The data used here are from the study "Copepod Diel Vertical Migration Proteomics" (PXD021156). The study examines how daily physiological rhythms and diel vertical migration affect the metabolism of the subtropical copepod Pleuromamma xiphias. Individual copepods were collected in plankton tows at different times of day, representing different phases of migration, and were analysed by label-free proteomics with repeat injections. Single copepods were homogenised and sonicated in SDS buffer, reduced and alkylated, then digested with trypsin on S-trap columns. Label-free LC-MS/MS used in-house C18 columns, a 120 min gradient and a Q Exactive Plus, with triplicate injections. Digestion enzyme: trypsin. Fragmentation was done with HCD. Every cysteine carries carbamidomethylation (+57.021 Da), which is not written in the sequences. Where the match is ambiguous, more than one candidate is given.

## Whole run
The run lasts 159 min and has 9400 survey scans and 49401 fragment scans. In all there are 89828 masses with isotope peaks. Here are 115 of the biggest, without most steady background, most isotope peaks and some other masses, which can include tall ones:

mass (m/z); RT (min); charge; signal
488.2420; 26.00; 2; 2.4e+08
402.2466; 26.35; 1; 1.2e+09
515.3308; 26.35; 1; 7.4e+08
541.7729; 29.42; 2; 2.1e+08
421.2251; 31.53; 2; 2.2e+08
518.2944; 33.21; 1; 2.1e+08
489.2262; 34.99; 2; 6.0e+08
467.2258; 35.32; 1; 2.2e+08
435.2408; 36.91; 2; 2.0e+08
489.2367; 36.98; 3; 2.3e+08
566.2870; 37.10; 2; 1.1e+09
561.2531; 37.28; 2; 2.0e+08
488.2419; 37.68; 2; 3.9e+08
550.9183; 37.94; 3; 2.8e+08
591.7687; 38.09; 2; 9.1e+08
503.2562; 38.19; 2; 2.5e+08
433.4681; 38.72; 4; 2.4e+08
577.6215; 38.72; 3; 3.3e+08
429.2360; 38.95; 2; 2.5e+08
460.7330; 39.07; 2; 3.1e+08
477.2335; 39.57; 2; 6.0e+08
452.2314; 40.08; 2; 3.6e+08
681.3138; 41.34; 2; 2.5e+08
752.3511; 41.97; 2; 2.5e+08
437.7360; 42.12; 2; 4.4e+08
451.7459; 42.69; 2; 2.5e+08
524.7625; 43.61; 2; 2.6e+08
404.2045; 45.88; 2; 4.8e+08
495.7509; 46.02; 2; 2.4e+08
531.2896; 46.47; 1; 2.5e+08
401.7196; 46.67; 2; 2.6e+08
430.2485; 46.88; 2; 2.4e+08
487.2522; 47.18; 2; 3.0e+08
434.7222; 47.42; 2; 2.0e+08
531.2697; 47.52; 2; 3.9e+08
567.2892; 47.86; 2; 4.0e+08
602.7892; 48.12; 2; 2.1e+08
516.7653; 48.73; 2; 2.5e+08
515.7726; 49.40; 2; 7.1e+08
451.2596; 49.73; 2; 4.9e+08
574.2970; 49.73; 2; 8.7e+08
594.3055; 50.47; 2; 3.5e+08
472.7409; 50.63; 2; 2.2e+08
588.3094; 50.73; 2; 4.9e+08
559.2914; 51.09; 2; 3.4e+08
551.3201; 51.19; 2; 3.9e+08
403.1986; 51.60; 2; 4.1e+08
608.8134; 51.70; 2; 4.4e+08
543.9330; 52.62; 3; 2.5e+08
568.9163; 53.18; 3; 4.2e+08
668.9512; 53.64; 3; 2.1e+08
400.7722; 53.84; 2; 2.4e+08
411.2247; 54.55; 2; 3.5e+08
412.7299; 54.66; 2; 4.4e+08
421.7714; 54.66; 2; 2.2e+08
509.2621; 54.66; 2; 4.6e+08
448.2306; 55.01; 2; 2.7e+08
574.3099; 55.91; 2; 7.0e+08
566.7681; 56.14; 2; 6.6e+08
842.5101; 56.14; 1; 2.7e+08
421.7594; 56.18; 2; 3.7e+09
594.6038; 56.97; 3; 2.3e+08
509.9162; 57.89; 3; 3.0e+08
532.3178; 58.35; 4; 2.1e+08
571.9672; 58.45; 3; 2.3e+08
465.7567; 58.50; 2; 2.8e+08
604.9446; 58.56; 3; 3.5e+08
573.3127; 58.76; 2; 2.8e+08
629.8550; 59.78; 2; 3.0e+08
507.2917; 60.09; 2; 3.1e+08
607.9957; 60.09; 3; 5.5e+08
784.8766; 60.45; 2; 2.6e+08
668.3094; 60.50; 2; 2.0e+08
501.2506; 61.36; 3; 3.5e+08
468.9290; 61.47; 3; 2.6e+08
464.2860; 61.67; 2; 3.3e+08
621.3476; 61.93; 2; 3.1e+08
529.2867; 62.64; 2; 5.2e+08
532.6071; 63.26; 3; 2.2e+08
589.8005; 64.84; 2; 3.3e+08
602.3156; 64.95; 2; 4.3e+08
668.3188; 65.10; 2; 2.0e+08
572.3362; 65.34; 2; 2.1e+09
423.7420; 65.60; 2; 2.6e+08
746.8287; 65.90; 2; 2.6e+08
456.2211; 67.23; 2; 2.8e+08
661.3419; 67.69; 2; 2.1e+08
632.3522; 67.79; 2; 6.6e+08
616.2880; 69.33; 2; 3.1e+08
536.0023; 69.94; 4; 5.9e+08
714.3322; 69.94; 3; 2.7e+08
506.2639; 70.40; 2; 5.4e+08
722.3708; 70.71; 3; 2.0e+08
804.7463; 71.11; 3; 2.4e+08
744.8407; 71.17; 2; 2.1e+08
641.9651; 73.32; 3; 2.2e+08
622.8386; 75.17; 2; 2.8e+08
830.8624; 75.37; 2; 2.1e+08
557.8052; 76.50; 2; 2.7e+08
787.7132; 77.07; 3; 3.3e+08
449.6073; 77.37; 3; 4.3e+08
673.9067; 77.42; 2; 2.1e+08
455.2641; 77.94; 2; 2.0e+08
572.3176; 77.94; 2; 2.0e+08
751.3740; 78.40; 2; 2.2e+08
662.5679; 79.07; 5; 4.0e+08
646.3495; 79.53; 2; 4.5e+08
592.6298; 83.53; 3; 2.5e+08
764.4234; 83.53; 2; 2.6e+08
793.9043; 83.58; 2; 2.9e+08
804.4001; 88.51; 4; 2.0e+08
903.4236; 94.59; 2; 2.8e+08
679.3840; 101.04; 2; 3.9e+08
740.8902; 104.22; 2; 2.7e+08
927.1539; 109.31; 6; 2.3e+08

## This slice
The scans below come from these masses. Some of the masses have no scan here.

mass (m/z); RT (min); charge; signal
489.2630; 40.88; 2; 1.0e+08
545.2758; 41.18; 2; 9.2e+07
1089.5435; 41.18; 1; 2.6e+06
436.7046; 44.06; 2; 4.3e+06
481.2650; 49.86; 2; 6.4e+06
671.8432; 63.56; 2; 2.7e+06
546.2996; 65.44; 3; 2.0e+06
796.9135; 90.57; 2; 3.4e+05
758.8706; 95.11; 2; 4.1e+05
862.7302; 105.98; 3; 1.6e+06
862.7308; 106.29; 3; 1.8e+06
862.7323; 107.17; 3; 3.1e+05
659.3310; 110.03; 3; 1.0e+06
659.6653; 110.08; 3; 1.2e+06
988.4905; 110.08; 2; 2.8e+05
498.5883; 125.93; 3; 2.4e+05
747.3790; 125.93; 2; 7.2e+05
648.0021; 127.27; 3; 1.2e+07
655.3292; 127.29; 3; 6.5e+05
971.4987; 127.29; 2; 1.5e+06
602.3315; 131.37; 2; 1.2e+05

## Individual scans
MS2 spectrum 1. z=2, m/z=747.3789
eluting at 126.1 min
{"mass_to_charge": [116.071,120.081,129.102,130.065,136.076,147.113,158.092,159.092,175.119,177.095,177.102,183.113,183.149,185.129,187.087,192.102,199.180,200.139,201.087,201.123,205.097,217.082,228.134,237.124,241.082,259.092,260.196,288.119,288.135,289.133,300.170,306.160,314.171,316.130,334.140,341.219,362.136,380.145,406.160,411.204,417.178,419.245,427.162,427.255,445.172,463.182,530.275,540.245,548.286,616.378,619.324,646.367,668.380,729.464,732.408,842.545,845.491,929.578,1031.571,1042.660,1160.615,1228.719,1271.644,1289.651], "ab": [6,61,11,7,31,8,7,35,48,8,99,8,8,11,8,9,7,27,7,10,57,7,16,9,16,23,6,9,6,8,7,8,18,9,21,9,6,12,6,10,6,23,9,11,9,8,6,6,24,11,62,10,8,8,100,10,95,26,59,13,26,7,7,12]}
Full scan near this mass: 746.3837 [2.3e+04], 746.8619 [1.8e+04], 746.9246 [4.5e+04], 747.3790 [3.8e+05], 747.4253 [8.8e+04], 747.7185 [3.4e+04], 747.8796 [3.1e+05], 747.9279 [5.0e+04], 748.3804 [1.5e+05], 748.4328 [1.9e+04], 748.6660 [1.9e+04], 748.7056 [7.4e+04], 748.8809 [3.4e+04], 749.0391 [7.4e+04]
Assignments: {"175.12": "y1 +R", "306.16": "y2 +M", "419.25": "y3 +L", "548.29": "y4 +E", "619.32": "y5 +A", "732.41": "y6 +L", "845.49": "y7 +L", "1031.57": "y8 +W", "1160.62": "y9 +E", "1289.65": "y10 +E", "205.10": "b2 +GF", "334.14": "b3 +E", "463.18": "b4 +E", "158.09": "y1-NH3", "289.13": "y2-NH3", "530.28": "y4-H2O", "1271.64": "y10-H2O", "187.09": "b2-H2O", "316.13": "b3-H2O", "445.17": "b4-H2O", "177.10": "a2", "185.13": "internal LA", "201.09": "internal AE", "241.08": "internal EE-H2O", "259.09": "internal EE", "300.17": "internal WL", "314.17": "internal LAE", "406.16": "internal FEE", "427.26": "internal LLAE", "120.08": "immonium F", "159.09": "immonium W"}
Peptide call: GFEEWLLAELMR
Probability: 99%

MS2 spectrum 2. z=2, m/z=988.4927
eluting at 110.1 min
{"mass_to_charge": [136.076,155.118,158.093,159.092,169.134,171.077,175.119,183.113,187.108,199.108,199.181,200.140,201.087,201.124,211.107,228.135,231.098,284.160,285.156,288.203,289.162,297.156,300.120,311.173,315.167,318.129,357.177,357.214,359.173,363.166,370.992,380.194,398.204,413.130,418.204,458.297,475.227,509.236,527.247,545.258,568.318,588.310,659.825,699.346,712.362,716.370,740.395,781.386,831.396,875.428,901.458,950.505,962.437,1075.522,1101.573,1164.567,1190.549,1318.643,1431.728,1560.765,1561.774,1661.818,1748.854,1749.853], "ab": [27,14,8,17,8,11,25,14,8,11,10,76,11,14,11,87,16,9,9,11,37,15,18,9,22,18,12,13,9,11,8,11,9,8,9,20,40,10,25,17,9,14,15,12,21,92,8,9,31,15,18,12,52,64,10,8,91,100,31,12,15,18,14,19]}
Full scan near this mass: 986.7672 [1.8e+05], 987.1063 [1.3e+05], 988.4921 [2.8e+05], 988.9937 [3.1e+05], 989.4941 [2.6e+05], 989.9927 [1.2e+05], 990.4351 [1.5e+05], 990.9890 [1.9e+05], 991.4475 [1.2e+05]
Assignments: {"175.12": "y1 +R", "289.16": "y3 +GG", "418.20": "y4 +E", "475.23": "y5 +G", "588.31": "y6 +L", "716.37": "y7 +Q", "831.40": "y8 +D", "962.44": "y9 +M", "1075.52": "y10 +L", "1190.55": "y11 +D", "1318.64": "y12 +K", "659.83": "y12++", "1431.73": "y13 +I", "1560.77": "y14 +E", "228.14": "b2 +NL", "158.09": "y1-NH3", "699.35": "y7-NH3", "211.11": "b2-NH3", "200.14": "a2", "357.18": "internal DQL", "357.21": "internal IKD", "1561.77": "y14 iso1"}
Peptide call: NLADEIKDLMDQLGEGGR picked at isotope +2
Probability: 55%
Runners-up: NLADEIKDLMDQIGEGGR picked at isotope +2 - 45%
Leucine and isoleucine cannot be told apart here.

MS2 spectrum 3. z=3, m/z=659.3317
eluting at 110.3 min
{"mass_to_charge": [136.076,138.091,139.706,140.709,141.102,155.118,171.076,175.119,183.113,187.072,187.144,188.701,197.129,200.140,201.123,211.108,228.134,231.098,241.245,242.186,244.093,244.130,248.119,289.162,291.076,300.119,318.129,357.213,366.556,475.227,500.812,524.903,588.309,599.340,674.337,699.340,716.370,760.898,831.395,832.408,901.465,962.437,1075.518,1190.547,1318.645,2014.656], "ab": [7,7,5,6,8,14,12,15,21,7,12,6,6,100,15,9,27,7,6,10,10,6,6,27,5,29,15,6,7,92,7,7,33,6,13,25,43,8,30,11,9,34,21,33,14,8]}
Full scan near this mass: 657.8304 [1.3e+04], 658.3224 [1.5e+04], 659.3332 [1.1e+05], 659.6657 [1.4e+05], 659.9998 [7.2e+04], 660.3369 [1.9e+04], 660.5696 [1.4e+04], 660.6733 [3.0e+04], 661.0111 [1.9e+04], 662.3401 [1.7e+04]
Assignments: {"175.12": "y1 +R", "289.16": "y3 +GG", "475.23": "y5 +GE", "588.31": "y6 +L", "716.37": "y7 +Q", "831.40": "y8 +D", "962.44": "y9 +M", "1075.52": "y10 +L", "1190.55": "y11 +D", "1318.65": "y12 +K", "228.13": "b2 +NL", "699.34": "y7-NH3", "211.11": "b2-NH3", "200.14": "a2", "187.07": "internal AD", "242.19": "internal IK", "244.09": "internal DQ", "244.13": "internal KD", "357.21": "internal IKD"}
Peptide call: NLADEIKDLMDQLGEGGR picked at isotope +2
Probability: 50%
Runners-up: NLADEIKDLMDQIGEGGR picked at isotope +2 - 40%
Leucine and isoleucine cannot be told apart here.

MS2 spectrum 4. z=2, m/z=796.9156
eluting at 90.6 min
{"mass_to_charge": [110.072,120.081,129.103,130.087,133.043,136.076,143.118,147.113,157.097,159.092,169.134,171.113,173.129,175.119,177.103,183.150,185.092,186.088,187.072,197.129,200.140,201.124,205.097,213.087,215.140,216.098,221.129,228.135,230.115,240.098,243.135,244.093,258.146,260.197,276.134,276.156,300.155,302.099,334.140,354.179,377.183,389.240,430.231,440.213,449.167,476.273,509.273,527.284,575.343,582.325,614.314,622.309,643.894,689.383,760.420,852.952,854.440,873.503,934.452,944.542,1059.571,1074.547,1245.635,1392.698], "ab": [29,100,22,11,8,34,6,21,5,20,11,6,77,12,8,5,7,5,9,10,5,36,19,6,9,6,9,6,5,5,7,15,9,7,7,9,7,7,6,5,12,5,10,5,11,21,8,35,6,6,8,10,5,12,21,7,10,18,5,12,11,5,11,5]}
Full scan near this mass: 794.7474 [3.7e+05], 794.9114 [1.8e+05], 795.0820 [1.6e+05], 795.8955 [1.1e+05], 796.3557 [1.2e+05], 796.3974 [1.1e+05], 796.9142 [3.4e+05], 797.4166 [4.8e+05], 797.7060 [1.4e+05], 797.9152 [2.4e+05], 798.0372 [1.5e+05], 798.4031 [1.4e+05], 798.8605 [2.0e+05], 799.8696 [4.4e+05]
Assignments: {"147.11": "y1 +K", "276.16": "y2 +E", "389.24": "y3 +L", "476.27": "y4 +S", "575.34": "y5 +V", "689.38": "y6 +N", "760.42": "y7 +A", "873.50": "y8 +L", "944.54": "y9 +A", "1059.57": "y10 +D", "1245.64": "y12 +GE", "1392.70": "y13 +F", "201.12": "b2 +SI", "129.10": "y1-H2O", "130.09": "y1-NH3", "258.15": "y2-H2O", "614.31": "y12-H2O++", "173.13": "a2", "177.10": "internal FG-CO", "186.09": "internal AN", "187.07": "internal GE", "205.10": "internal FG", "215.14": "internal LE-CO", "243.14": "internal LE", "300.16": "internal DAL", "302.10": "internal GED", "334.14": "internal FGE", "449.17": "internal FGED", "120.08": "immonium F"}
Peptide call: SIFGEDALANVSLEK
Probability: 50%
Runners-up: SIFGEDALANVSIEK - 50%
Leucine and isoleucine cannot be told apart here.

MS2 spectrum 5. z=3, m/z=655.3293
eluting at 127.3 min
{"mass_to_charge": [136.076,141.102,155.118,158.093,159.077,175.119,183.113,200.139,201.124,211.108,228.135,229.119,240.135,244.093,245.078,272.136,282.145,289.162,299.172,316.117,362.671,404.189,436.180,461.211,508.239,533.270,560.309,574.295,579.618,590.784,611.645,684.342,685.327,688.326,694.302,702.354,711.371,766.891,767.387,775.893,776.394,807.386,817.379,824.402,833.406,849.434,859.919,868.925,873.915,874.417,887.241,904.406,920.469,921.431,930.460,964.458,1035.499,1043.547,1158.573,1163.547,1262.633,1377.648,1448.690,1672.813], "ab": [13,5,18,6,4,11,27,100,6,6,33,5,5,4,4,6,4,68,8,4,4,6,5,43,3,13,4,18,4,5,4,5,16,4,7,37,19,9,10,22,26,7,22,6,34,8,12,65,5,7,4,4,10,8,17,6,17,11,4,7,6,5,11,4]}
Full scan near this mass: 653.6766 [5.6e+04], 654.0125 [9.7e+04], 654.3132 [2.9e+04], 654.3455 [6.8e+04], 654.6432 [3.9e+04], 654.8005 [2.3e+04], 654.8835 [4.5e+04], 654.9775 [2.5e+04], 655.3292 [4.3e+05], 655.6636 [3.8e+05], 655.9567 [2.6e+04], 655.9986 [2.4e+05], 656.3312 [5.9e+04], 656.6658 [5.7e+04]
Assignments: {"175.12": "y1 +R", "289.16": "y3 +GG", "404.19": "y4 +D", "461.21": "y5 +G", "574.30": "y6 +L", "702.35": "y7 +Q", "817.38": "y8 +D", "930.46": "y9 +L", "1043.55": "y10 +L", "590.78": "y11++ +D(+21.98)", "711.37": "y13++ +IK", "775.89": "y14++ +E", "833.41": "y15++ +D", "868.93": "y16++ +A", "579.62": "y16+++", "228.14": "b2 +NL", "299.17": "b3 +A", "921.43": "b8", "1262.63": "b11 +LLD", "158.09": "y1-NH3", "272.14": "y3-NH3", "684.34": "y7-H2O", "685.33": "y7-NH3", "766.89": "y14-H2O++", "824.40": "y15-H2O++", "859.92": "y16-H2O++", "211.11": "b2-NH3", "282.15": "b3-NH3", "767.39": "b7-NH3", "904.41": "b8-NH3", "200.14": "a2", "201.12": "internal LD-CO", "229.12": "internal LD", "244.09": "internal DQ", "245.08": "internal DE", "316.12": "internal ADE", "508.24": "internal EIKD(+21.98)", "776.39": "y14++ iso1"}
Peptide call: NLADEIKDLLDQLGDGGR, carrying a sodium ion in place of a proton (+21.982 Da) at an undetermined site
Probability: 90%

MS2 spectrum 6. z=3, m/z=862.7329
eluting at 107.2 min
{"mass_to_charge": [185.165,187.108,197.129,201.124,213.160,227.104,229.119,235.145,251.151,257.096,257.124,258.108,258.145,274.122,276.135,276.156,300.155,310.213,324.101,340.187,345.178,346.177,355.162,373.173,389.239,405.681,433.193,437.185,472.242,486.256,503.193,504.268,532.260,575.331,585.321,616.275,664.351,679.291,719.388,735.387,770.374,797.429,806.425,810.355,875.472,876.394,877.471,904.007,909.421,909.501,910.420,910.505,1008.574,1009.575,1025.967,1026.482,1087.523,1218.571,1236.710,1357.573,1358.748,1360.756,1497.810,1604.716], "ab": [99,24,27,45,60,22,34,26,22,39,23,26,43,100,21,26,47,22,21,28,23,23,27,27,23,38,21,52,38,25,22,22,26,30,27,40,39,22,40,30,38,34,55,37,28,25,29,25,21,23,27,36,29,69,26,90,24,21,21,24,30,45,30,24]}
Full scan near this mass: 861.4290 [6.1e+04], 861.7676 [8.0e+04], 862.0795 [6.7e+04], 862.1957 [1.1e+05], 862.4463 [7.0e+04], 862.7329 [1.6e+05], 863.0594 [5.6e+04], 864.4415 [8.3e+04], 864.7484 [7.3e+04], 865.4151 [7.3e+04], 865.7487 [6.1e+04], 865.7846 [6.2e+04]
Assignments: {"276.16": "y2 +EK", "389.24": "y3 +L", "664.35": "y6 +STS", "735.39": "y7 +A", "806.43": "y8 +A", "877.47": "y9 +A", "1604.72": "y15", "876.39": "y16++ +F", "1025.97": "y19++ +ALD", "274.12": "b2 +LC", "437.19": "b3 +Y", "258.15": "y2-H2O", "300.16": "internal ALD"}
Peptide call: LCYVALDFEQEM(+15.99)ATAAASTSLEK + a sodium ion in place of a proton (+21.982 Da) (site open)
Probability: 90%

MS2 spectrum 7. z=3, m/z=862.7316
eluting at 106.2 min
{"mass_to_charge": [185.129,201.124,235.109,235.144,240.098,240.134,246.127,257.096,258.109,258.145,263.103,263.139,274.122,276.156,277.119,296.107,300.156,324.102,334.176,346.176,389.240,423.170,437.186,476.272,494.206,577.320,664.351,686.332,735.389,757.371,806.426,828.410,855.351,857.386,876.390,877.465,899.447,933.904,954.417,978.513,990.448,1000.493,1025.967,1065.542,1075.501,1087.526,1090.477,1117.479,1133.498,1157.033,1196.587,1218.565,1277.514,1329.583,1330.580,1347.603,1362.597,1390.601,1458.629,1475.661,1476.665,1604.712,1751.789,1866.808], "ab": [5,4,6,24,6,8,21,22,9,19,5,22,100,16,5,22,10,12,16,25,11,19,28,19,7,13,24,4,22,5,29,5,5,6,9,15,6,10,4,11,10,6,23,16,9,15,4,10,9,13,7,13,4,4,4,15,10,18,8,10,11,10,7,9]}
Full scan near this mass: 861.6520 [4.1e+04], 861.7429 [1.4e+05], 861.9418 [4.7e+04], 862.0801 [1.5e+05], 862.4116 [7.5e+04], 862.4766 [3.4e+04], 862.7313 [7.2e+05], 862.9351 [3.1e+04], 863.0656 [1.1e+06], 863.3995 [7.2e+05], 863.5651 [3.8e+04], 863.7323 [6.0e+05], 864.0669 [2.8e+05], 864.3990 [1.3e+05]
Same precursor as scan 6. A modification may sit on another residue here, which would move the fragments between the two sites. The peaks in common include scan 6's y3, y6, y7, y8, y9, y15, y16++ and y19++.
Assignments: {"276.16": "y2 +EK", "389.24": "y3 +L", "476.27": "y4 +S", "577.32": "y5 +T", "664.35": "y6 +S", "735.39": "y7 +A", "806.43": "y8 +A", "877.47": "y9 +A", "978.51": "y10 +T", "1196.59": "y12 +M(+15.99)A", "1604.71": "y15 +E(+21.98)QE", "1751.79": "y16 +F", "876.39": "y16++", "1866.81": "y17 +D", "933.90": "y17++", "990.45": "y18++ +L", "1025.97": "y19++ +A", "1075.50": "y20++ +V", "1157.03": "y21++ +Y", "274.12": "b2 +LC", "437.19": "b3 +Y", "1133.50": "b9", "1390.60": "b11 +QE", "258.15": "y2-H2O", "246.13": "a2", "1362.60": "a11", "185.13": "internal AL", "201.12": "internal SL", "235.11": "internal DF-CO", "235.14": "internal YV-CO", "240.10": "internal QE-H2O", "258.11": "internal QE", "263.10": "internal DF", "263.14": "internal YV", "296.11": "internal CY-CO", "300.16": "internal ALD", "324.10": "internal CY", "334.18": "internal YVA", "423.17": "internal CYV", "494.21": "internal CYVA"}
Peptide call: LCYVALDFEQEM(+15.99)ATAAASTSLEK with a sodium ion in place of a proton (+21.982 Da); the site is not settled
Probability: 90%

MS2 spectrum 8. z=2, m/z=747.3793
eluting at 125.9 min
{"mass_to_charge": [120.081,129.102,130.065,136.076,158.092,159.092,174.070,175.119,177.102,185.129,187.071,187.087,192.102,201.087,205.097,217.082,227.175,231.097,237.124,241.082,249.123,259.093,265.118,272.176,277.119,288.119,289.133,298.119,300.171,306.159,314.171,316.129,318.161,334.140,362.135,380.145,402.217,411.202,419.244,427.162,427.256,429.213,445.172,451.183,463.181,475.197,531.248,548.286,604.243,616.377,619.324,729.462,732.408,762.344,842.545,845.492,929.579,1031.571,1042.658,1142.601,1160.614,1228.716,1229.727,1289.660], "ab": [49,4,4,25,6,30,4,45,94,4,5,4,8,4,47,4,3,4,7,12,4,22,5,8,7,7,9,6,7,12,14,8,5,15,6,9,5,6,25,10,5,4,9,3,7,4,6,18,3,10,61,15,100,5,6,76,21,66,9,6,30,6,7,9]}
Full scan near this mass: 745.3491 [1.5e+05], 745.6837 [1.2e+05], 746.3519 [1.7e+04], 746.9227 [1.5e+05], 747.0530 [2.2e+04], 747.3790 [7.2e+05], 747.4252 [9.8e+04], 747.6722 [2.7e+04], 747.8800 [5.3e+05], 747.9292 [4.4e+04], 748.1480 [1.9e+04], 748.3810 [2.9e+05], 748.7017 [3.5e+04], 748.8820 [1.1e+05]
Same precursor as scan 1 and at about the same time. Recurring here: scan 1's y3, y4, y5, y6, y7, y8, y9 and y10.
Assignments: {"175.12": "y1 +R", "306.16": "y2 +M", "419.24": "y3 +L", "548.29": "y4 +E", "619.32": "y5 +A", "732.41": "y6 +L", "845.49": "y7 +L", "1031.57": "y8 +W", "1160.61": "y9 +E", "1289.66": "y10 +E", "205.10": "b2 +GF", "334.14": "b3 +E", "463.18": "b4 +E", "762.34": "b6 +WL", "158.09": "y1-NH3", "289.13": "y2-NH3", "402.22": "y3-NH3", "1142.60": "y9-H2O", "187.09": "b2-H2O", "316.13": "b3-H2O", "445.17": "b4-H2O", "177.10": "a2", "185.13": "internal LA", "201.09": "internal AE", "227.18": "internal LL", "231.10": "internal EE-CO", "241.08": "internal EE-H2O", "249.12": "internal FE-CO", "259.09": "internal EE", "272.18": "internal WL-CO", "277.12": "internal FE", "300.17": "internal WL", "314.17": "internal LAE", "411.20": "internal EWL-H2O", "427.26": "internal LLAE", "429.21": "internal EWL", "120.08": "immonium F", "159.09": "immonium W"}
Peptide call: GFEEWLLAELMR
Probability: 99%

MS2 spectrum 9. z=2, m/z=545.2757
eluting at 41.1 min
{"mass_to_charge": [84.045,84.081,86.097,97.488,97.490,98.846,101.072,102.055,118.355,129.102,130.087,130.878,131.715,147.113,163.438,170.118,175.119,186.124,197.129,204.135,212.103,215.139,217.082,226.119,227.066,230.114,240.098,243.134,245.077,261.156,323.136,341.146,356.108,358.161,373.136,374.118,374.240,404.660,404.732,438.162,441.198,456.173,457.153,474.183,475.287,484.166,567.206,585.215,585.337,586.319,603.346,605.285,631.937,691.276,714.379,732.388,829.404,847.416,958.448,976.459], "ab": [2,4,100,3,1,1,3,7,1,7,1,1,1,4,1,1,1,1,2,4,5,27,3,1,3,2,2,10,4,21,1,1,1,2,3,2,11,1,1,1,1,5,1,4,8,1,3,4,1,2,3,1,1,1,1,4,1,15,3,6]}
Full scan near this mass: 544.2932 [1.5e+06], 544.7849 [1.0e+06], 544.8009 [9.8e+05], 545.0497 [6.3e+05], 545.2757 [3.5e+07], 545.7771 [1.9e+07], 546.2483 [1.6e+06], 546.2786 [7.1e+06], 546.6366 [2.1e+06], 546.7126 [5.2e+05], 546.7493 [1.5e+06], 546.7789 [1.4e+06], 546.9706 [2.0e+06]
Assignments: {"147.11": "y1 +K", "204.14": "y2 +G", "261.16": "y3 +G", "374.24": "y4 +L", "475.29": "y5 +T", "603.35": "y6 +Q", "732.39": "y7 +E", "847.42": "y8 +D", "976.46": "y9 +E", "243.13": "b2 +IE", "358.16": "b3 +D", "129.10": "y1-H2O", "130.09": "y1-NH3", "186.12": "y2-H2O", "585.34": "y6-H2O", "586.32": "y6-NH3", "714.38": "y7-H2O", "958.45": "y9-H2O", "215.14": "a2", "212.10": "internal QT-H2O", "217.08": "internal ED-CO", "227.07": "internal ED-H2O", "230.11": "internal QT", "245.08": "internal ED", "356.11": "internal EDE-H2O", "373.14": "internal DEQ", "374.12": "internal EDE", "474.18": "internal DEQT", "84.05": "immonium E-H2O", "84.08": "immonium K-NH3", "86.10": "immonium L/I", "101.07": "immonium Q", "102.06": "immonium E"}
Peptide call: IEDEQTLGGK
Probability: 99%

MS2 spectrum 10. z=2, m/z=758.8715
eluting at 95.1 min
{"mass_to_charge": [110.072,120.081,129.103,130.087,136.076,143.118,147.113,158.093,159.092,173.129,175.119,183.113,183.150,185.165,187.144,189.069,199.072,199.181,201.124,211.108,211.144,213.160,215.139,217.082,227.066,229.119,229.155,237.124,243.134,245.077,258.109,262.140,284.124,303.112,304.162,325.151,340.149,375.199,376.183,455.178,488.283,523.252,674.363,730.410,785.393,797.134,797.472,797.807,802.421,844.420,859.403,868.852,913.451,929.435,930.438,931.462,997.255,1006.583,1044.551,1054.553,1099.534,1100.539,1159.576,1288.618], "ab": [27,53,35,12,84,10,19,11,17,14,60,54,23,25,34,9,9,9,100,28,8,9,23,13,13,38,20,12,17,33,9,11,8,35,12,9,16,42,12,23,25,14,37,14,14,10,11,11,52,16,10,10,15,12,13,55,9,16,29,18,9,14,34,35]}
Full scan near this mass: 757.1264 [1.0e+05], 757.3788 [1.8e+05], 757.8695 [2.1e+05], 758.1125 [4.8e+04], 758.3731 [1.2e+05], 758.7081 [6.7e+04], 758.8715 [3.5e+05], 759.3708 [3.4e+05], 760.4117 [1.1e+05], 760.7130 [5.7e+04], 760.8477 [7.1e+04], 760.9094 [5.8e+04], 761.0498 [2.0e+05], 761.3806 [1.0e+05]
Assignments: -
Peptide call: no peptide assigned

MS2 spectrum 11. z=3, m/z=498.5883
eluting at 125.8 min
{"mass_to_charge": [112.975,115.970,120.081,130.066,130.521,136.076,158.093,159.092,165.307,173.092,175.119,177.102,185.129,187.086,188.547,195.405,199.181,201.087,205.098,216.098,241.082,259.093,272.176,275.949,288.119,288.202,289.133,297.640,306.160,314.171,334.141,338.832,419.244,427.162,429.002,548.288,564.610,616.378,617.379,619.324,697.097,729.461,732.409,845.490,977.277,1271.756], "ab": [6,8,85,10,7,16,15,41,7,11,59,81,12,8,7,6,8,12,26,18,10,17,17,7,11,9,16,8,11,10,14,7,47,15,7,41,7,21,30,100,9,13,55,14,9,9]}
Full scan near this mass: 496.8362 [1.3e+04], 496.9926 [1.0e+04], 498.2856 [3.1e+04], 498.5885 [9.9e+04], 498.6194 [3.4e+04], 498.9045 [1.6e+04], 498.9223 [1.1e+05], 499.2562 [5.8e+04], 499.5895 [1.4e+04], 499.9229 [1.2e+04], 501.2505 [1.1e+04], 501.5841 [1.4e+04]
Same neutral mass as scan 1, at another charge and at about the same time. Shared peaks include that scan's b3, y1, y2, y3, y4, y5, y6 and y7.
Assignments: {"175.12": "y1 +R", "306.16": "y2 +M", "419.24": "y3 +L", "548.29": "y4 +E", "619.32": "y5 +A", "732.41": "y6 +L", "845.49": "y7 +L", "205.10": "b2 +GF", "334.14": "b3 +E", "158.09": "y1-NH3", "289.13": "y2-NH3", "187.09": "b2-H2O", "177.10": "a2", "173.09": "internal AE-CO", "185.13": "internal LA", "201.09": "internal AE", "241.08": "internal EE-H2O", "259.09": "internal EE", "314.17": "internal LAE", "120.08": "immonium F", "159.09": "immonium W"}
Peptide call: GFEEWLLAELMR
Probability: 99%

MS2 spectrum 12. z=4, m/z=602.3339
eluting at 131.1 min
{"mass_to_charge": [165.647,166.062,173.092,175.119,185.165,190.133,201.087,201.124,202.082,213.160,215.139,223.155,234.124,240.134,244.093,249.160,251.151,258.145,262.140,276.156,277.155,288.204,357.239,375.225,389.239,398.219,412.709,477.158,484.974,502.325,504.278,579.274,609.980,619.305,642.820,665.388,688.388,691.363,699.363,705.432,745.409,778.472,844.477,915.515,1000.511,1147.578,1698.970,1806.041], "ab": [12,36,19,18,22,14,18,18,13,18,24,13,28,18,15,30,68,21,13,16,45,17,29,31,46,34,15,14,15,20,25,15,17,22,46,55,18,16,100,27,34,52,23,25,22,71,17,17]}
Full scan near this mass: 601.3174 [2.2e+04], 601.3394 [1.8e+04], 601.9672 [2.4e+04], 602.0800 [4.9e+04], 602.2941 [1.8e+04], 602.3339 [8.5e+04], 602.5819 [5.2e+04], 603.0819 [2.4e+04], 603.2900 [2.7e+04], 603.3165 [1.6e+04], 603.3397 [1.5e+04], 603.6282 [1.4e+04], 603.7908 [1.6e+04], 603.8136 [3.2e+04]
Assignments: -
Peptide call: none found

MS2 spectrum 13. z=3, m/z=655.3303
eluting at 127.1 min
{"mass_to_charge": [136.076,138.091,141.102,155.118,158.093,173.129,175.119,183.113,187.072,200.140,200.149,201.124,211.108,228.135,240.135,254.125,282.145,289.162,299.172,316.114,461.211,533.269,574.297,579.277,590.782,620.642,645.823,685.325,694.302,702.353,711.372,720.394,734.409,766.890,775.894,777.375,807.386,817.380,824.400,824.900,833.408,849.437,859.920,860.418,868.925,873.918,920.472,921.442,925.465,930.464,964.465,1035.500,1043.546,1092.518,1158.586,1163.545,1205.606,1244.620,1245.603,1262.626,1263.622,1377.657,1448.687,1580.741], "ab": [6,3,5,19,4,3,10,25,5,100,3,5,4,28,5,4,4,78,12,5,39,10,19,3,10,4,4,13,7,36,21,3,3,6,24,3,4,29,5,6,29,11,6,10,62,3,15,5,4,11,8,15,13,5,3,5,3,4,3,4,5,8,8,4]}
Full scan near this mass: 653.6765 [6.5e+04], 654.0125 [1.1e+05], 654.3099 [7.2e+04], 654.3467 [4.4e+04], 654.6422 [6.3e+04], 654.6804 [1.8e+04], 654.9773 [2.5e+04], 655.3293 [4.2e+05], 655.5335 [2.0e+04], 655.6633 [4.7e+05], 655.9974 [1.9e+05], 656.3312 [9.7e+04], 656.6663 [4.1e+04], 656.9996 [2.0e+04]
Same precursor as scan 5 and at about the same time. Shared peaks include that scan's y8, y9, y10, y11++, y13++, y14++, y15++ and y16++.
Assignments: {"175.12": "y1 +R", "289.16": "y3 +GG", "461.21": "y5 +GD", "574.30": "y6 +L", "702.35": "y7 +Q", "817.38": "y8 +D", "930.46": "y9 +L", "1043.55": "y10 +L", "590.78": "y11++ +D(+21.98)", "711.37": "y13++ +IK", "775.89": "y14++ +E", "833.41": "y15++ +D", "868.93": "y16++ +A", "925.47": "y17++ +L", "228.14": "b2 +NL", "299.17": "b3 +A", "1262.63": "b11", "158.09": "y1-NH3", "685.33": "y7-NH3", "645.82": "y12-H2O++", "766.89": "y14-H2O++", "824.40": "y15-H2O++", "824.90": "y15-NH3++", "859.92": "y16-H2O++", "860.42": "y16-NH3++", "211.11": "b2-NH3", "282.15": "b3-NH3", "1244.62": "b11-H2O", "1245.60": "b11-NH3", "200.14": "a2", "187.07": "internal AD", "316.11": "internal ADE", "1263.62": "b11 iso1"}
Peptide call: NLADEIKDLLDQLGDGGR, carrying a sodium ion in place of a proton (+21.982 Da) at an undetermined site
Probability: 90%

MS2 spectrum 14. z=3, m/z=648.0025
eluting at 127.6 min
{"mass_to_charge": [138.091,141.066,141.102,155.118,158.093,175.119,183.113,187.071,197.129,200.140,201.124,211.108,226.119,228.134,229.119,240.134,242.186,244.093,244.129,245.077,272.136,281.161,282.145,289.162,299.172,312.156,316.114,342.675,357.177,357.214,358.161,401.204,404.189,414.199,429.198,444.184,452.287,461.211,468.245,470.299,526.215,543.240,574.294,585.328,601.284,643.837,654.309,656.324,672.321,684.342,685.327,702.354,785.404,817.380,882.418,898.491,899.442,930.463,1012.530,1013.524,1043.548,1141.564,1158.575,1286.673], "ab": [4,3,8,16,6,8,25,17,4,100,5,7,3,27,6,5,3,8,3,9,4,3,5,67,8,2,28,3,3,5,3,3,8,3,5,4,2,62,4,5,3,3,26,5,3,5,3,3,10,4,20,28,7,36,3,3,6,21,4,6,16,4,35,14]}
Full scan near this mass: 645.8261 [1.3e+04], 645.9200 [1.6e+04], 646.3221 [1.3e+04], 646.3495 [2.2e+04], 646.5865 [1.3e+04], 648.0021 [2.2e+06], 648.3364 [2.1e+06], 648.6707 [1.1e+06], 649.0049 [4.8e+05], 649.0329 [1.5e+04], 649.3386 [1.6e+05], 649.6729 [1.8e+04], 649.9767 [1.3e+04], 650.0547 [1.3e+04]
Against scan 5, this peptide measures about 21.98 Da lighter. The peaks in common include scan 5's y3, y4, y5, y6, y7, y8, y9 and y10. Shifted by that mass: scan 5's b8 to 899.44.
Assignments: {"175.12": "y1 +R", "289.16": "y3 +GG", "404.19": "y4 +D", "461.21": "y5 +G", "574.29": "y6 +L", "702.35": "y7 +Q", "817.38": "y8 +D", "930.46": "y9 +L", "1043.55": "y10 +L", "1158.58": "y11 +D", "1286.67": "y12 +K", "643.84": "y12++", "228.13": "b2 +NL", "299.17": "b3 +A", "414.20": "b4 +D", "543.24": "b5 +E", "656.32": "b6 +I", "899.44": "b8 +KD", "1012.53": "b9 +L", "158.09": "y1-NH3", "272.14": "y3-NH3", "444.18": "y5-NH3", "684.34": "y7-H2O", "685.33": "y7-NH3", "342.68": "y7-H2O++", "211.11": "b2-NH3", "281.16": "b3-H2O", "282.15": "b3-NH3", "526.22": "b5-NH3", "882.42": "b8-NH3", "200.14": "a2", "187.07": "internal AD", "201.12": "internal DL-CO", "229.12": "internal DL", "242.19": "internal IK", "244.09": "internal DQ", "244.13": "internal KD", "245.08": "internal DE", "316.11": "internal ADE", "357.18": "internal LDQ", "357.21": "internal IKD", "358.16": "internal DEI", "429.20": "internal LADE", "470.30": "internal IKDL"}
Peptide call: NLADEIKDLLDQLGDGGR
Probability: 99%

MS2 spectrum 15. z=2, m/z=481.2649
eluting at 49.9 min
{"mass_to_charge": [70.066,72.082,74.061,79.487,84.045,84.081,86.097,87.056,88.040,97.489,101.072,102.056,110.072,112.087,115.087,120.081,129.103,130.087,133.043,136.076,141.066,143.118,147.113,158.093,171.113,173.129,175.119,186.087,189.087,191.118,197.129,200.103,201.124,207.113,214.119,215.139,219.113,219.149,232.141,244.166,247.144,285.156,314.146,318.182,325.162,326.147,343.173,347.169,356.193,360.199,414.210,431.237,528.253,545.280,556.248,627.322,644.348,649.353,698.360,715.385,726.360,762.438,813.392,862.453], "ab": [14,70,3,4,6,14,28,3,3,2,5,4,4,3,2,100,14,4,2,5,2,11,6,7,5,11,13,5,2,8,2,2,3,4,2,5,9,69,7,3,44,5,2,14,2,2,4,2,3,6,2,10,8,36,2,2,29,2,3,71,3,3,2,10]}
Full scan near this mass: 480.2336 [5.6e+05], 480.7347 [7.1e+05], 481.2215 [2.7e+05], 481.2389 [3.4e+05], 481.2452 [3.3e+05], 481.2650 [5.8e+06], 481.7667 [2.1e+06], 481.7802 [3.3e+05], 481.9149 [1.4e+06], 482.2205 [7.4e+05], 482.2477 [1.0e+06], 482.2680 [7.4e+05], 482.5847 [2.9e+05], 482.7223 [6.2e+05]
Assignments: {"175.12": "y1 +R", "232.14": "y2 +G", "360.20": "y3 +Q", "431.24": "y4 +A", "545.28": "y5 +N", "644.35": "y6 +V", "715.39": "y7 +A", "862.45": "y8 +F", "247.14": "b2 +VF", "318.18": "b3 +A", "158.09": "y1-NH3", "343.17": "y3-NH3", "414.21": "y4-NH3", "528.25": "y5-NH3", "627.32": "y6-NH3", "698.36": "y7-NH3", "219.15": "a2", "143.12": "internal AV-CO", "171.11": "internal AV", "186.09": "internal NA", "191.12": "internal FA-CO", "200.10": "internal AQ", "214.12": "internal VN", "219.11": "internal FA", "285.16": "internal AVN", "314.15": "internal NAQ", "356.19": "internal AVNA", "72.08": "immonium V", "84.05": "immonium Q-NH3", "87.06": "immonium N", "101.07": "immonium Q", "112.09": "immonium R-NH3", "120.08": "immonium F"}
Peptide call: VFAVNAQGR
Probability: 99%

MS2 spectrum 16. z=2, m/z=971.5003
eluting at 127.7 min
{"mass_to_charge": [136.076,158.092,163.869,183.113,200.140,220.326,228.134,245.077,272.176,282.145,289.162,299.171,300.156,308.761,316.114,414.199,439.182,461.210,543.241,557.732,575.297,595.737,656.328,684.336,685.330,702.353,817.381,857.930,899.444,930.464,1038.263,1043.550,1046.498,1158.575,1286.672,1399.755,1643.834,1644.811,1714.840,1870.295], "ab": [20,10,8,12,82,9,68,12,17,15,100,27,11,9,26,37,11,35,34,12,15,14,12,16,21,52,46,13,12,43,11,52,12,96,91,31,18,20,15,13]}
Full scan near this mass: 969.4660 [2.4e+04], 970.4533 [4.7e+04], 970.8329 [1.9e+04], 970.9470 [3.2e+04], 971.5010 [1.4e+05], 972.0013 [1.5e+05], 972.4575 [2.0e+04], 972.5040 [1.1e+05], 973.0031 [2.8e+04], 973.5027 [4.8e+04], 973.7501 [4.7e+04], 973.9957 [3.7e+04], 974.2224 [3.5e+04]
The same neutral mass as scan 14, at another charge and at about the same time. Shared peaks include that scan's y3, y5, y7, y8, y9, y10, y11 and y12.
Assignments: {"289.16": "y3 +GGR", "461.21": "y5 +GD", "702.35": "y7 +QL", "817.38": "y8 +D", "930.46": "y9 +L", "1043.55": "y10 +L", "1158.58": "y11 +D", "1286.67": "y12 +K", "1399.76": "y13 +I", "1643.83": "y15 +DE", "857.93": "y16++ +A", "228.13": "b2 +NL", "299.17": "b3 +A", "414.20": "b4 +D", "543.24": "b5 +E", "656.33": "b6 +I", "899.44": "b8 +KD", "158.09": "y1-NH3", "685.33": "y7-NH3", "282.15": "b3-NH3", "200.14": "a2", "245.08": "internal DE", "300.16": "internal LAD", "316.11": "internal ADE"}
Peptide call: NLADEIKDLLDQLGDGGR
Probability: 99%

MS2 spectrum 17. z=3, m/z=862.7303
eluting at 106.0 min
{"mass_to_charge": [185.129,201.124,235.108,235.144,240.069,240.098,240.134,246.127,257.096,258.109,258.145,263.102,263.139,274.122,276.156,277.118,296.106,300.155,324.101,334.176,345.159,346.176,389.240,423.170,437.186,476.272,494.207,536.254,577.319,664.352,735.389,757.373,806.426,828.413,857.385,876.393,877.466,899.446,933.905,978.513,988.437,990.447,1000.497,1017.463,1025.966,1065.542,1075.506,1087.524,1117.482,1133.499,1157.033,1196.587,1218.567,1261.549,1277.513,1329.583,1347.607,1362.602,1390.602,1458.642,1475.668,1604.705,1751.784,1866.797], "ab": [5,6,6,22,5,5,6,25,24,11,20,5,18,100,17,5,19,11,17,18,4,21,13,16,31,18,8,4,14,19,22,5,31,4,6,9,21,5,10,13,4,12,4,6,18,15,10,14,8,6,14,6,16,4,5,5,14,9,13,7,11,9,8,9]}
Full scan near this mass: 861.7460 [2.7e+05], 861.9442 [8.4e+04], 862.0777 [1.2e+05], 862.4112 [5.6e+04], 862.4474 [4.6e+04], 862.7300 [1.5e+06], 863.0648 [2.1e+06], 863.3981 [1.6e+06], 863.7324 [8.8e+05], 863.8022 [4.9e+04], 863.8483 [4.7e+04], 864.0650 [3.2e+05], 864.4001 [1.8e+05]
Same precursor as scan 7 and at about the same time. A modification may sit on another residue here, which would move the fragments between the two sites. Shared peaks include that scan's y16, y16++, y17, y17++, y18++, y19++, y20++ and y21++.
Assignments: {"276.16": "y2 +EK", "389.24": "y3 +L", "476.27": "y4 +S", "577.32": "y5 +T", "664.35": "y6 +S", "735.39": "y7 +A", "806.43": "y8 +A", "877.47": "y9 +A", "978.51": "y10 +T", "1196.59": "y12 +M(+15.99)A", "1347.61": "y13 +E(+21.98)", "1475.67": "y14 +Q", "1604.71": "y15 +E", "1751.78": "y16 +F", "876.39": "y16++", "1866.80": "y17 +D", "933.91": "y17++", "990.45": "y18++ +L", "1025.97": "y19++ +A", "1075.51": "y20++ +V", "1157.03": "y21++ +Y", "274.12": "b2 +LC", "437.19": "b3 +Y", "536.25": "b4 +V", "1390.60": "b11", "258.15": "y2-H2O", "1458.64": "y14-NH3", "1017.46": "y19-NH3++", "246.13": "a2", "1362.60": "a11", "185.13": "internal AL", "201.12": "internal SL", "235.11": "internal DF-CO", "235.14": "internal YV-CO", "240.10": "internal EQ-H2O", "258.11": "internal EQ", "263.10": "internal DF", "263.14": "internal YV", "277.12": "internal FE", "296.11": "internal CY-CO", "300.16": "internal ALD", "324.10": "internal CY", "334.18": "internal YVA", "423.17": "internal CYV", "494.21": "internal CYVA"}
Peptide call: LCYVALDFEQEM(+15.99)ATAAASTSLEK + a sodium ion in place of a proton (+21.982 Da) (site open)
Probability: 90%

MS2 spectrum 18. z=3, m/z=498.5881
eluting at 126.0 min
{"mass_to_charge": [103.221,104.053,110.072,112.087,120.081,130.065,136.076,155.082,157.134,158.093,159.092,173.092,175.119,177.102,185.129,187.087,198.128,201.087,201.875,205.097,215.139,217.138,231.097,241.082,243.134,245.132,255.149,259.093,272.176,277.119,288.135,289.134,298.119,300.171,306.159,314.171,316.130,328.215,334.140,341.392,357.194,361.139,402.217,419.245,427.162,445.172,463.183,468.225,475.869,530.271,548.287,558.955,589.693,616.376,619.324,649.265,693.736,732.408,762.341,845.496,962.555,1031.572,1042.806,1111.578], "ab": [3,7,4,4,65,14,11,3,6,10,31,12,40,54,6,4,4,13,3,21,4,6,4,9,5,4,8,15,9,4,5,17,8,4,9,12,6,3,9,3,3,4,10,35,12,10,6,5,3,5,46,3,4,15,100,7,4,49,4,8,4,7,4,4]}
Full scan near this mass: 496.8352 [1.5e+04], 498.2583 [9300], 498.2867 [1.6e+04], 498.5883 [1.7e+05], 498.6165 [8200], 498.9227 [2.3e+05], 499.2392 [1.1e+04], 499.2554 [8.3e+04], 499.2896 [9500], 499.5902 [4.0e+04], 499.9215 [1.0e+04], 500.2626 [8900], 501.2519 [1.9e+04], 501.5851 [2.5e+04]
The same precursor as scan 11 and at about the same time. The peaks in common include that scan's b3, y1, y2, y3, y4, y5, y6 and y7.
Assignments: {"175.12": "y1 +R", "306.16": "y2 +M", "419.25": "y3 +L", "548.29": "y4 +E", "619.32": "y5 +A", "732.41": "y6 +L", "845.50": "y7 +L", "1031.57": "y8 +W", "205.10": "b2 +GF", "334.14": "b3 +E", "463.18": "b4 +E", "649.27": "b5 +W", "762.34": "b6 +L", "158.09": "y1-NH3", "289.13": "y2-NH3", "402.22": "y3-NH3", "530.27": "y4-H2O", "187.09": "b2-H2O", "316.13": "b3-H2O", "445.17": "b4-H2O", "177.10": "a2", "157.13": "internal LA-CO", "173.09": "internal AE-CO", "185.13": "internal LA", "201.09": "internal AE", "215.14": "internal EL-CO", "217.14": "internal LM-CO", "231.10": "internal EE-CO", "241.08": "internal EE-H2O", "243.13": "internal EL", "245.13": "internal LM", "259.09": "internal EE", "272.18": "internal WL-CO", "277.12": "internal FE", "300.17": "internal WL", "314.17": "internal LAE", "104.05": "immonium M", "112.09": "immonium R-NH3", "120.08": "immonium F", "159.09": "immonium W"}
Peptide call: GFEEWLLAELMR
Probability: 99%

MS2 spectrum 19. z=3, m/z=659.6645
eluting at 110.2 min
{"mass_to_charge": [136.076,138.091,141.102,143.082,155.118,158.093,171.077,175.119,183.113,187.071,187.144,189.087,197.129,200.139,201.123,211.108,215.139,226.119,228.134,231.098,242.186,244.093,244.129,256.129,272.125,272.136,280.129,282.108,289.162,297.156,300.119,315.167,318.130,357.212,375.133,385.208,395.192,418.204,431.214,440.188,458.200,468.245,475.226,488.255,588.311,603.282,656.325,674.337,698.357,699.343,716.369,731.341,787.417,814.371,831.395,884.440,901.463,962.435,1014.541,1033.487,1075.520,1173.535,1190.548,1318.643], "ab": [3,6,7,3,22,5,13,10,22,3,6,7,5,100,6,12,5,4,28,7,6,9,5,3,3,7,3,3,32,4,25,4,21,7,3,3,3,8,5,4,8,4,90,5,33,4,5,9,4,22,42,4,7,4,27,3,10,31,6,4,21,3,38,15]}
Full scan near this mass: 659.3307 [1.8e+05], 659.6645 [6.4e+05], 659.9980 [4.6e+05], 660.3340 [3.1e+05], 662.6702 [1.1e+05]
Assignments: {"175.12": "y1 +R", "289.16": "y3 +GG", "418.20": "y4 +E", "475.23": "y5 +G", "588.31": "y6 +L", "716.37": "y7 +Q", "831.40": "y8 +D", "962.44": "y9 +M", "1075.52": "y10 +L", "1190.55": "y11 +D", "1318.64": "y12 +K", "228.13": "b2 +NL", "656.33": "b6", "158.09": "y1-NH3", "272.14": "y3-NH3", "458.20": "y5-NH3", "698.36": "y7-H2O", "699.34": "y7-NH3", "814.37": "y8-NH3", "211.11": "b2-NH3", "200.14": "a2", "187.07": "internal AD", "242.19": "internal IK", "244.09": "internal DQ", "244.13": "internal KD", "357.21": "internal IKD", "375.13": "internal MDQ", "488.26": "internal KDLM"}
Peptide call: NLADEIKDLMDQLGEGGR picked at isotope +3
Probability: 55%
Runners-up: NLADEIKDLMDQIGEGGR picked at isotope +3 - 45%
Leucine and isoleucine cannot be told apart here.

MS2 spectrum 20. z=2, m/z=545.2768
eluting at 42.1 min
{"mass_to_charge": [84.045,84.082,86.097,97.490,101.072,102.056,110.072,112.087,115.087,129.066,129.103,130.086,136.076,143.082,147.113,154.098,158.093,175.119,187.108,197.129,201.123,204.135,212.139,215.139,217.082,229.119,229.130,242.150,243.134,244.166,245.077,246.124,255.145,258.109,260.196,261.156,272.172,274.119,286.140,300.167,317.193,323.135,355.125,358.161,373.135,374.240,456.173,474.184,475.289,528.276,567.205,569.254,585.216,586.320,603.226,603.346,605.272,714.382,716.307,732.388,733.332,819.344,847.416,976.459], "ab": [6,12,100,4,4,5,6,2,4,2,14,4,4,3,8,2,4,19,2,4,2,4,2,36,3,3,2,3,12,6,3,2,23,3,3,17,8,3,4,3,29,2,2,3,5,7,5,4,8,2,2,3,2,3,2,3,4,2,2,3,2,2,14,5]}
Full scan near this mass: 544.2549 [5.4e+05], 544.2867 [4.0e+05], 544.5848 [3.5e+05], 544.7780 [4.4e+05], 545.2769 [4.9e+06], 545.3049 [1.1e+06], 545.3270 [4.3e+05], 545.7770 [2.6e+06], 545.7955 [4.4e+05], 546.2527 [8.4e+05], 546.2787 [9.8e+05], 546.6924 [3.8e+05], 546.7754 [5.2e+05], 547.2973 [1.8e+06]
The same precursor as scan 9. The peaks in common include scan 9's y2, y3, y4, y5, y6, y7, y8 and y9.
Assignments: {"147.11": "y1 +K", "204.14": "y2 +G", "261.16": "y3 +G", "374.24": "y4 +L", "475.29": "y5 +T", "603.35": "y6 +Q", "732.39": "y7 +E", "847.42": "y8 +D", "976.46": "y9 +E", "243.13": "b2 +IE", "358.16": "b3 +D", "716.31": "b6 +EQT", "129.10": "y1-H2O", "130.09": "y1-NH3", "187.11": "y2-NH3", "586.32": "y6-NH3", "714.38": "y7-H2O", "215.14": "a2", "217.08": "internal ED-CO", "245.08": "internal ED", "258.11": "internal EQ", "355.13": "internal DEQ-H2O", "373.14": "internal DEQ", "474.18": "internal DEQT", "84.05": "immonium E-H2O", "84.08": "immonium K-NH3", "86.10": "immonium L/I", "101.07": "immonium Q", "102.06": "immonium E"}
Peptide call: IEDEQTLGGK
Probability: 99%

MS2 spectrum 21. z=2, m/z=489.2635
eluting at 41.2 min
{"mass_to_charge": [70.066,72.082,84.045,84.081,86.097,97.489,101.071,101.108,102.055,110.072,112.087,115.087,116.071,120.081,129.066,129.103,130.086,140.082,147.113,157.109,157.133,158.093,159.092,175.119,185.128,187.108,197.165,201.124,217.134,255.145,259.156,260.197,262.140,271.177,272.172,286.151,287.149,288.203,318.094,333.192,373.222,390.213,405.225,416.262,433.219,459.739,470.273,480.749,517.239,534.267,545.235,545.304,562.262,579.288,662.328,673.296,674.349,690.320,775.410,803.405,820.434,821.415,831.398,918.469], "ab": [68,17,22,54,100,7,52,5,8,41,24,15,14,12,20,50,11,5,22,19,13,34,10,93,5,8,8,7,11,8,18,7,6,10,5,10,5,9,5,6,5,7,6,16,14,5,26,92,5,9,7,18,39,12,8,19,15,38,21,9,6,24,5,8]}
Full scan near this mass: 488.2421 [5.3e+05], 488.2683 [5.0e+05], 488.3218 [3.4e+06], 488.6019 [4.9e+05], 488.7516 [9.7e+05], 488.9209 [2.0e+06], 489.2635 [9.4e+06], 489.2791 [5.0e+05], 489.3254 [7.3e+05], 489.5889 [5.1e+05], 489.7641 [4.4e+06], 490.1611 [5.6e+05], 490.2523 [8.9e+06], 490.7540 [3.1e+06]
Assignments: {"175.12": "y1 +R", "288.20": "y2 +I", "416.26": "y3 +Q", "545.30": "y4 +E", "674.35": "y5 +E", "821.42": "y6 +F", "433.22": "b3 +RFE", "562.26": "b4 +E", "690.32": "b5 +Q", "803.41": "b6 +I", "157.11": "y1-H2O", "158.09": "y1-NH3", "271.18": "y2-NH3", "287.15": "b2-NH3", "545.24": "b4-NH3", "673.30": "b5-NH3", "405.23": "a3", "534.27": "a4", "662.33": "a5", "775.41": "a6", "480.75": "p-NH3++", "84.05": "immonium E-H2O", "86.10": "immonium L/I", "101.07": "immonium Q", "102.06": "immonium E", "112.09": "immonium R-NH3", "120.08": "immonium F"}
Peptide call: RFEEQIR
Probability: 99%

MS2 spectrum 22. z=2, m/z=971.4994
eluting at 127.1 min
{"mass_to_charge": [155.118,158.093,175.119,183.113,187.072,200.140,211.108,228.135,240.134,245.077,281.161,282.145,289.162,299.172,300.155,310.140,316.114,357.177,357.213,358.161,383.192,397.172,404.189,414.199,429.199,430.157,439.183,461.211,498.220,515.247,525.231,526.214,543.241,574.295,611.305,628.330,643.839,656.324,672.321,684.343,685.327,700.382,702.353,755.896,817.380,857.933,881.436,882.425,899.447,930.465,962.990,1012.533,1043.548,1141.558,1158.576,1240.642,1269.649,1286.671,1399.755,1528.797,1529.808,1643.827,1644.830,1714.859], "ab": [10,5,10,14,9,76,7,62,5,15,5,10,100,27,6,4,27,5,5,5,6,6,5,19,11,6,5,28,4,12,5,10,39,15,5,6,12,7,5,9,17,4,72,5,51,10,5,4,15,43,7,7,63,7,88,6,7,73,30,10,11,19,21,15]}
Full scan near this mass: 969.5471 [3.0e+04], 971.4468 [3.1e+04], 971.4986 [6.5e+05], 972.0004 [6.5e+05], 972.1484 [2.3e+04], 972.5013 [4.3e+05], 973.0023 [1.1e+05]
Same neutral mass as scan 14, in a different charge state. Shared peaks include scan 14's y6, y7, y8, y9, y10, y11, y12 and y12++.
Assignments: {"175.12": "y1 +R", "289.16": "y3 +GG", "404.19": "y4 +D", "461.21": "y5 +G", "574.30": "y6 +L", "702.35": "y7 +Q", "817.38": "y8 +D", "930.47": "y9 +L", "1043.55": "y10 +L", "1158.58": "y11 +D", "1286.67": "y12 +K", "643.84": "y12++", "1399.76": "y13 +I", "700.38": "y13++", "1528.80": "y14 +E", "1643.83": "y15 +D", "1714.86": "y16 +A", "857.93": "y16++", "228.14": "b2 +NL", "299.17": "b3 +A", "414.20": "b4 +D", "543.24": "b5 +E", "656.32": "b6 +I", "899.45": "b8 +KD", "1012.53": "b9 +L", "1240.64": "b11 +LD", "158.09": "y1-NH3", "684.34": "y7-H2O", "685.33": "y7-NH3", "1141.56": "y11-NH3", "1269.65": "y12-NH3", "755.90": "y14-H2O++", "211.11": "b2-NH3", "281.16": "b3-H2O", "282.15": "b3-NH3", "397.17": "b4-NH3", "525.23": "b5-H2O", "526.21": "b5-NH3", "881.44": "b8-H2O", "882.43": "b8-NH3", "200.14": "a2", "515.25": "a5", "628.33": "a6", "962.99": "p-NH3++", "187.07": "internal AD", "245.08": "internal DE", "300.16": "internal LAD", "316.11": "internal ADE", "357.18": "internal LDQ", "357.21": "internal IKD", "358.16": "internal DEI", "429.20": "internal LADE", "1529.81": "y14 iso1", "1644.83": "y15 iso1"}
Peptide call: NLADEIKDLLDQLGDGGR
Probability: 99%

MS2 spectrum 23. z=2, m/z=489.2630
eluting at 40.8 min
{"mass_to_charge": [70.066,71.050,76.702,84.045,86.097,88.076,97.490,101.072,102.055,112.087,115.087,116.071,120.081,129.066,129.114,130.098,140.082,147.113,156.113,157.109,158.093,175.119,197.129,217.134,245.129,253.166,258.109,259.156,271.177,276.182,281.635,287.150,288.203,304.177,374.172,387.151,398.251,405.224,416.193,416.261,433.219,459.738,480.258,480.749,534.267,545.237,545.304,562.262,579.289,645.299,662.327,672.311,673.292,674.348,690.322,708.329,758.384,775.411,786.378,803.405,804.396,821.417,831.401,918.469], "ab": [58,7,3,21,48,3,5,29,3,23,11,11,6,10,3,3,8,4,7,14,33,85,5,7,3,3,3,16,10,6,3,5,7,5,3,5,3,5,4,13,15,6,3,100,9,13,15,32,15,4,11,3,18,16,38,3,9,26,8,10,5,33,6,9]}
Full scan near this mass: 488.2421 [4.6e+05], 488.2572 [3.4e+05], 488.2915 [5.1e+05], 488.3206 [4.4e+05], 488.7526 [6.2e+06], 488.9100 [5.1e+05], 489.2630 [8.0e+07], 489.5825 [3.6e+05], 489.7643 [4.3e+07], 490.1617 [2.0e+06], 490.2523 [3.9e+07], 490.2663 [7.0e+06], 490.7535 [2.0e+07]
Same precursor as scan 21 and at about the same time. Shared peaks include scan 21's b5, b6, y1, y2, y3, y4, y5 and y6.
Assignments: {"175.12": "y1 +R", "288.20": "y2 +I", "416.26": "y3 +Q", "545.30": "y4 +E", "674.35": "y5 +E", "821.42": "y6 +F", "304.18": "b2 +RF", "433.22": "b3 +E", "562.26": "b4 +E", "281.64": "b4++", "690.32": "b5 +Q", "803.41": "b6 +I", "157.11": "y1-H2O", "158.09": "y1-NH3", "271.18": "y2-NH3", "398.25": "y3-H2O", "804.40": "y6-NH3", "287.15": "b2-NH3", "416.19": "b3-NH3", "545.24": "b4-NH3", "672.31": "b5-H2O", "673.29": "b5-NH3", "786.38": "b6-NH3", "129.11": "a1", "276.18": "a2", "405.22": "a3", "534.27": "a4", "662.33": "a5", "775.41": "a6", "480.26": "p-H2O++", "480.75": "p-NH3++", "258.11": "internal EQ", "387.15": "internal EEQ", "84.05": "immonium E-H2O", "86.10": "immonium L/I", "101.07": "immonium Q", "102.06": "immonium E", "112.09": "immonium R-NH3", "120.08": "immonium F"}
Peptide call: RFEEQIR
Probability: 99%

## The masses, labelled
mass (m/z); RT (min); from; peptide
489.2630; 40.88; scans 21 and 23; RFEEQIR
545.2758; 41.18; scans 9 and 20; IEDEQTLGGK
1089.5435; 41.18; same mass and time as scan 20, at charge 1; IEDEQTLGGK
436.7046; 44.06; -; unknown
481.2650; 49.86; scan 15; VFAVNAQGR
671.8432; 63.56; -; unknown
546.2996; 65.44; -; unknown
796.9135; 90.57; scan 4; SIFGEDALANVSLEK (I or L uncertain)
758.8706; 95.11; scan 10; unknown
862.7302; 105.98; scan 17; LCYVALDFEQEM(+15.99)ATAAASTSLEK with a sodium ion in place of a proton (+21.982 Da); the site is not settled
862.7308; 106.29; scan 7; LCYVALDFEQEM(+15.99)ATAAASTSLEK, carrying a sodium ion in place of a proton (+21.982 Da) at an undetermined site
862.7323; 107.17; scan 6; LCYVALDFEQEM(+15.99)ATAAASTSLEK plus a sodium ion in place of a proton (+21.982 Da), site not determined
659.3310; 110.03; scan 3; NLADEIKDLMDQLGEGGR picked at isotope +2 (I or L uncertain)
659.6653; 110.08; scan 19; NLADEIKDLMDQLGEGGR picked at isotope +3 (I or L uncertain)
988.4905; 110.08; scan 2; NLADEIKDLMDQLGEGGR picked at isotope +2 (I or L uncertain)
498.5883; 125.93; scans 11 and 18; GFEEWLLAELMR
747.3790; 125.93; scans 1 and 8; GFEEWLLAELMR
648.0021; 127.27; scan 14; NLADEIKDLLDQLGDGGR
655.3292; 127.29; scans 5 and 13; NLADEIKDLLDQLGDGGR + a sodium ion in place of a proton (+21.982 Da) (site open)
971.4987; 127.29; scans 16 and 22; NLADEIKDLLDQLGDGGR
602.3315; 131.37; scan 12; unknown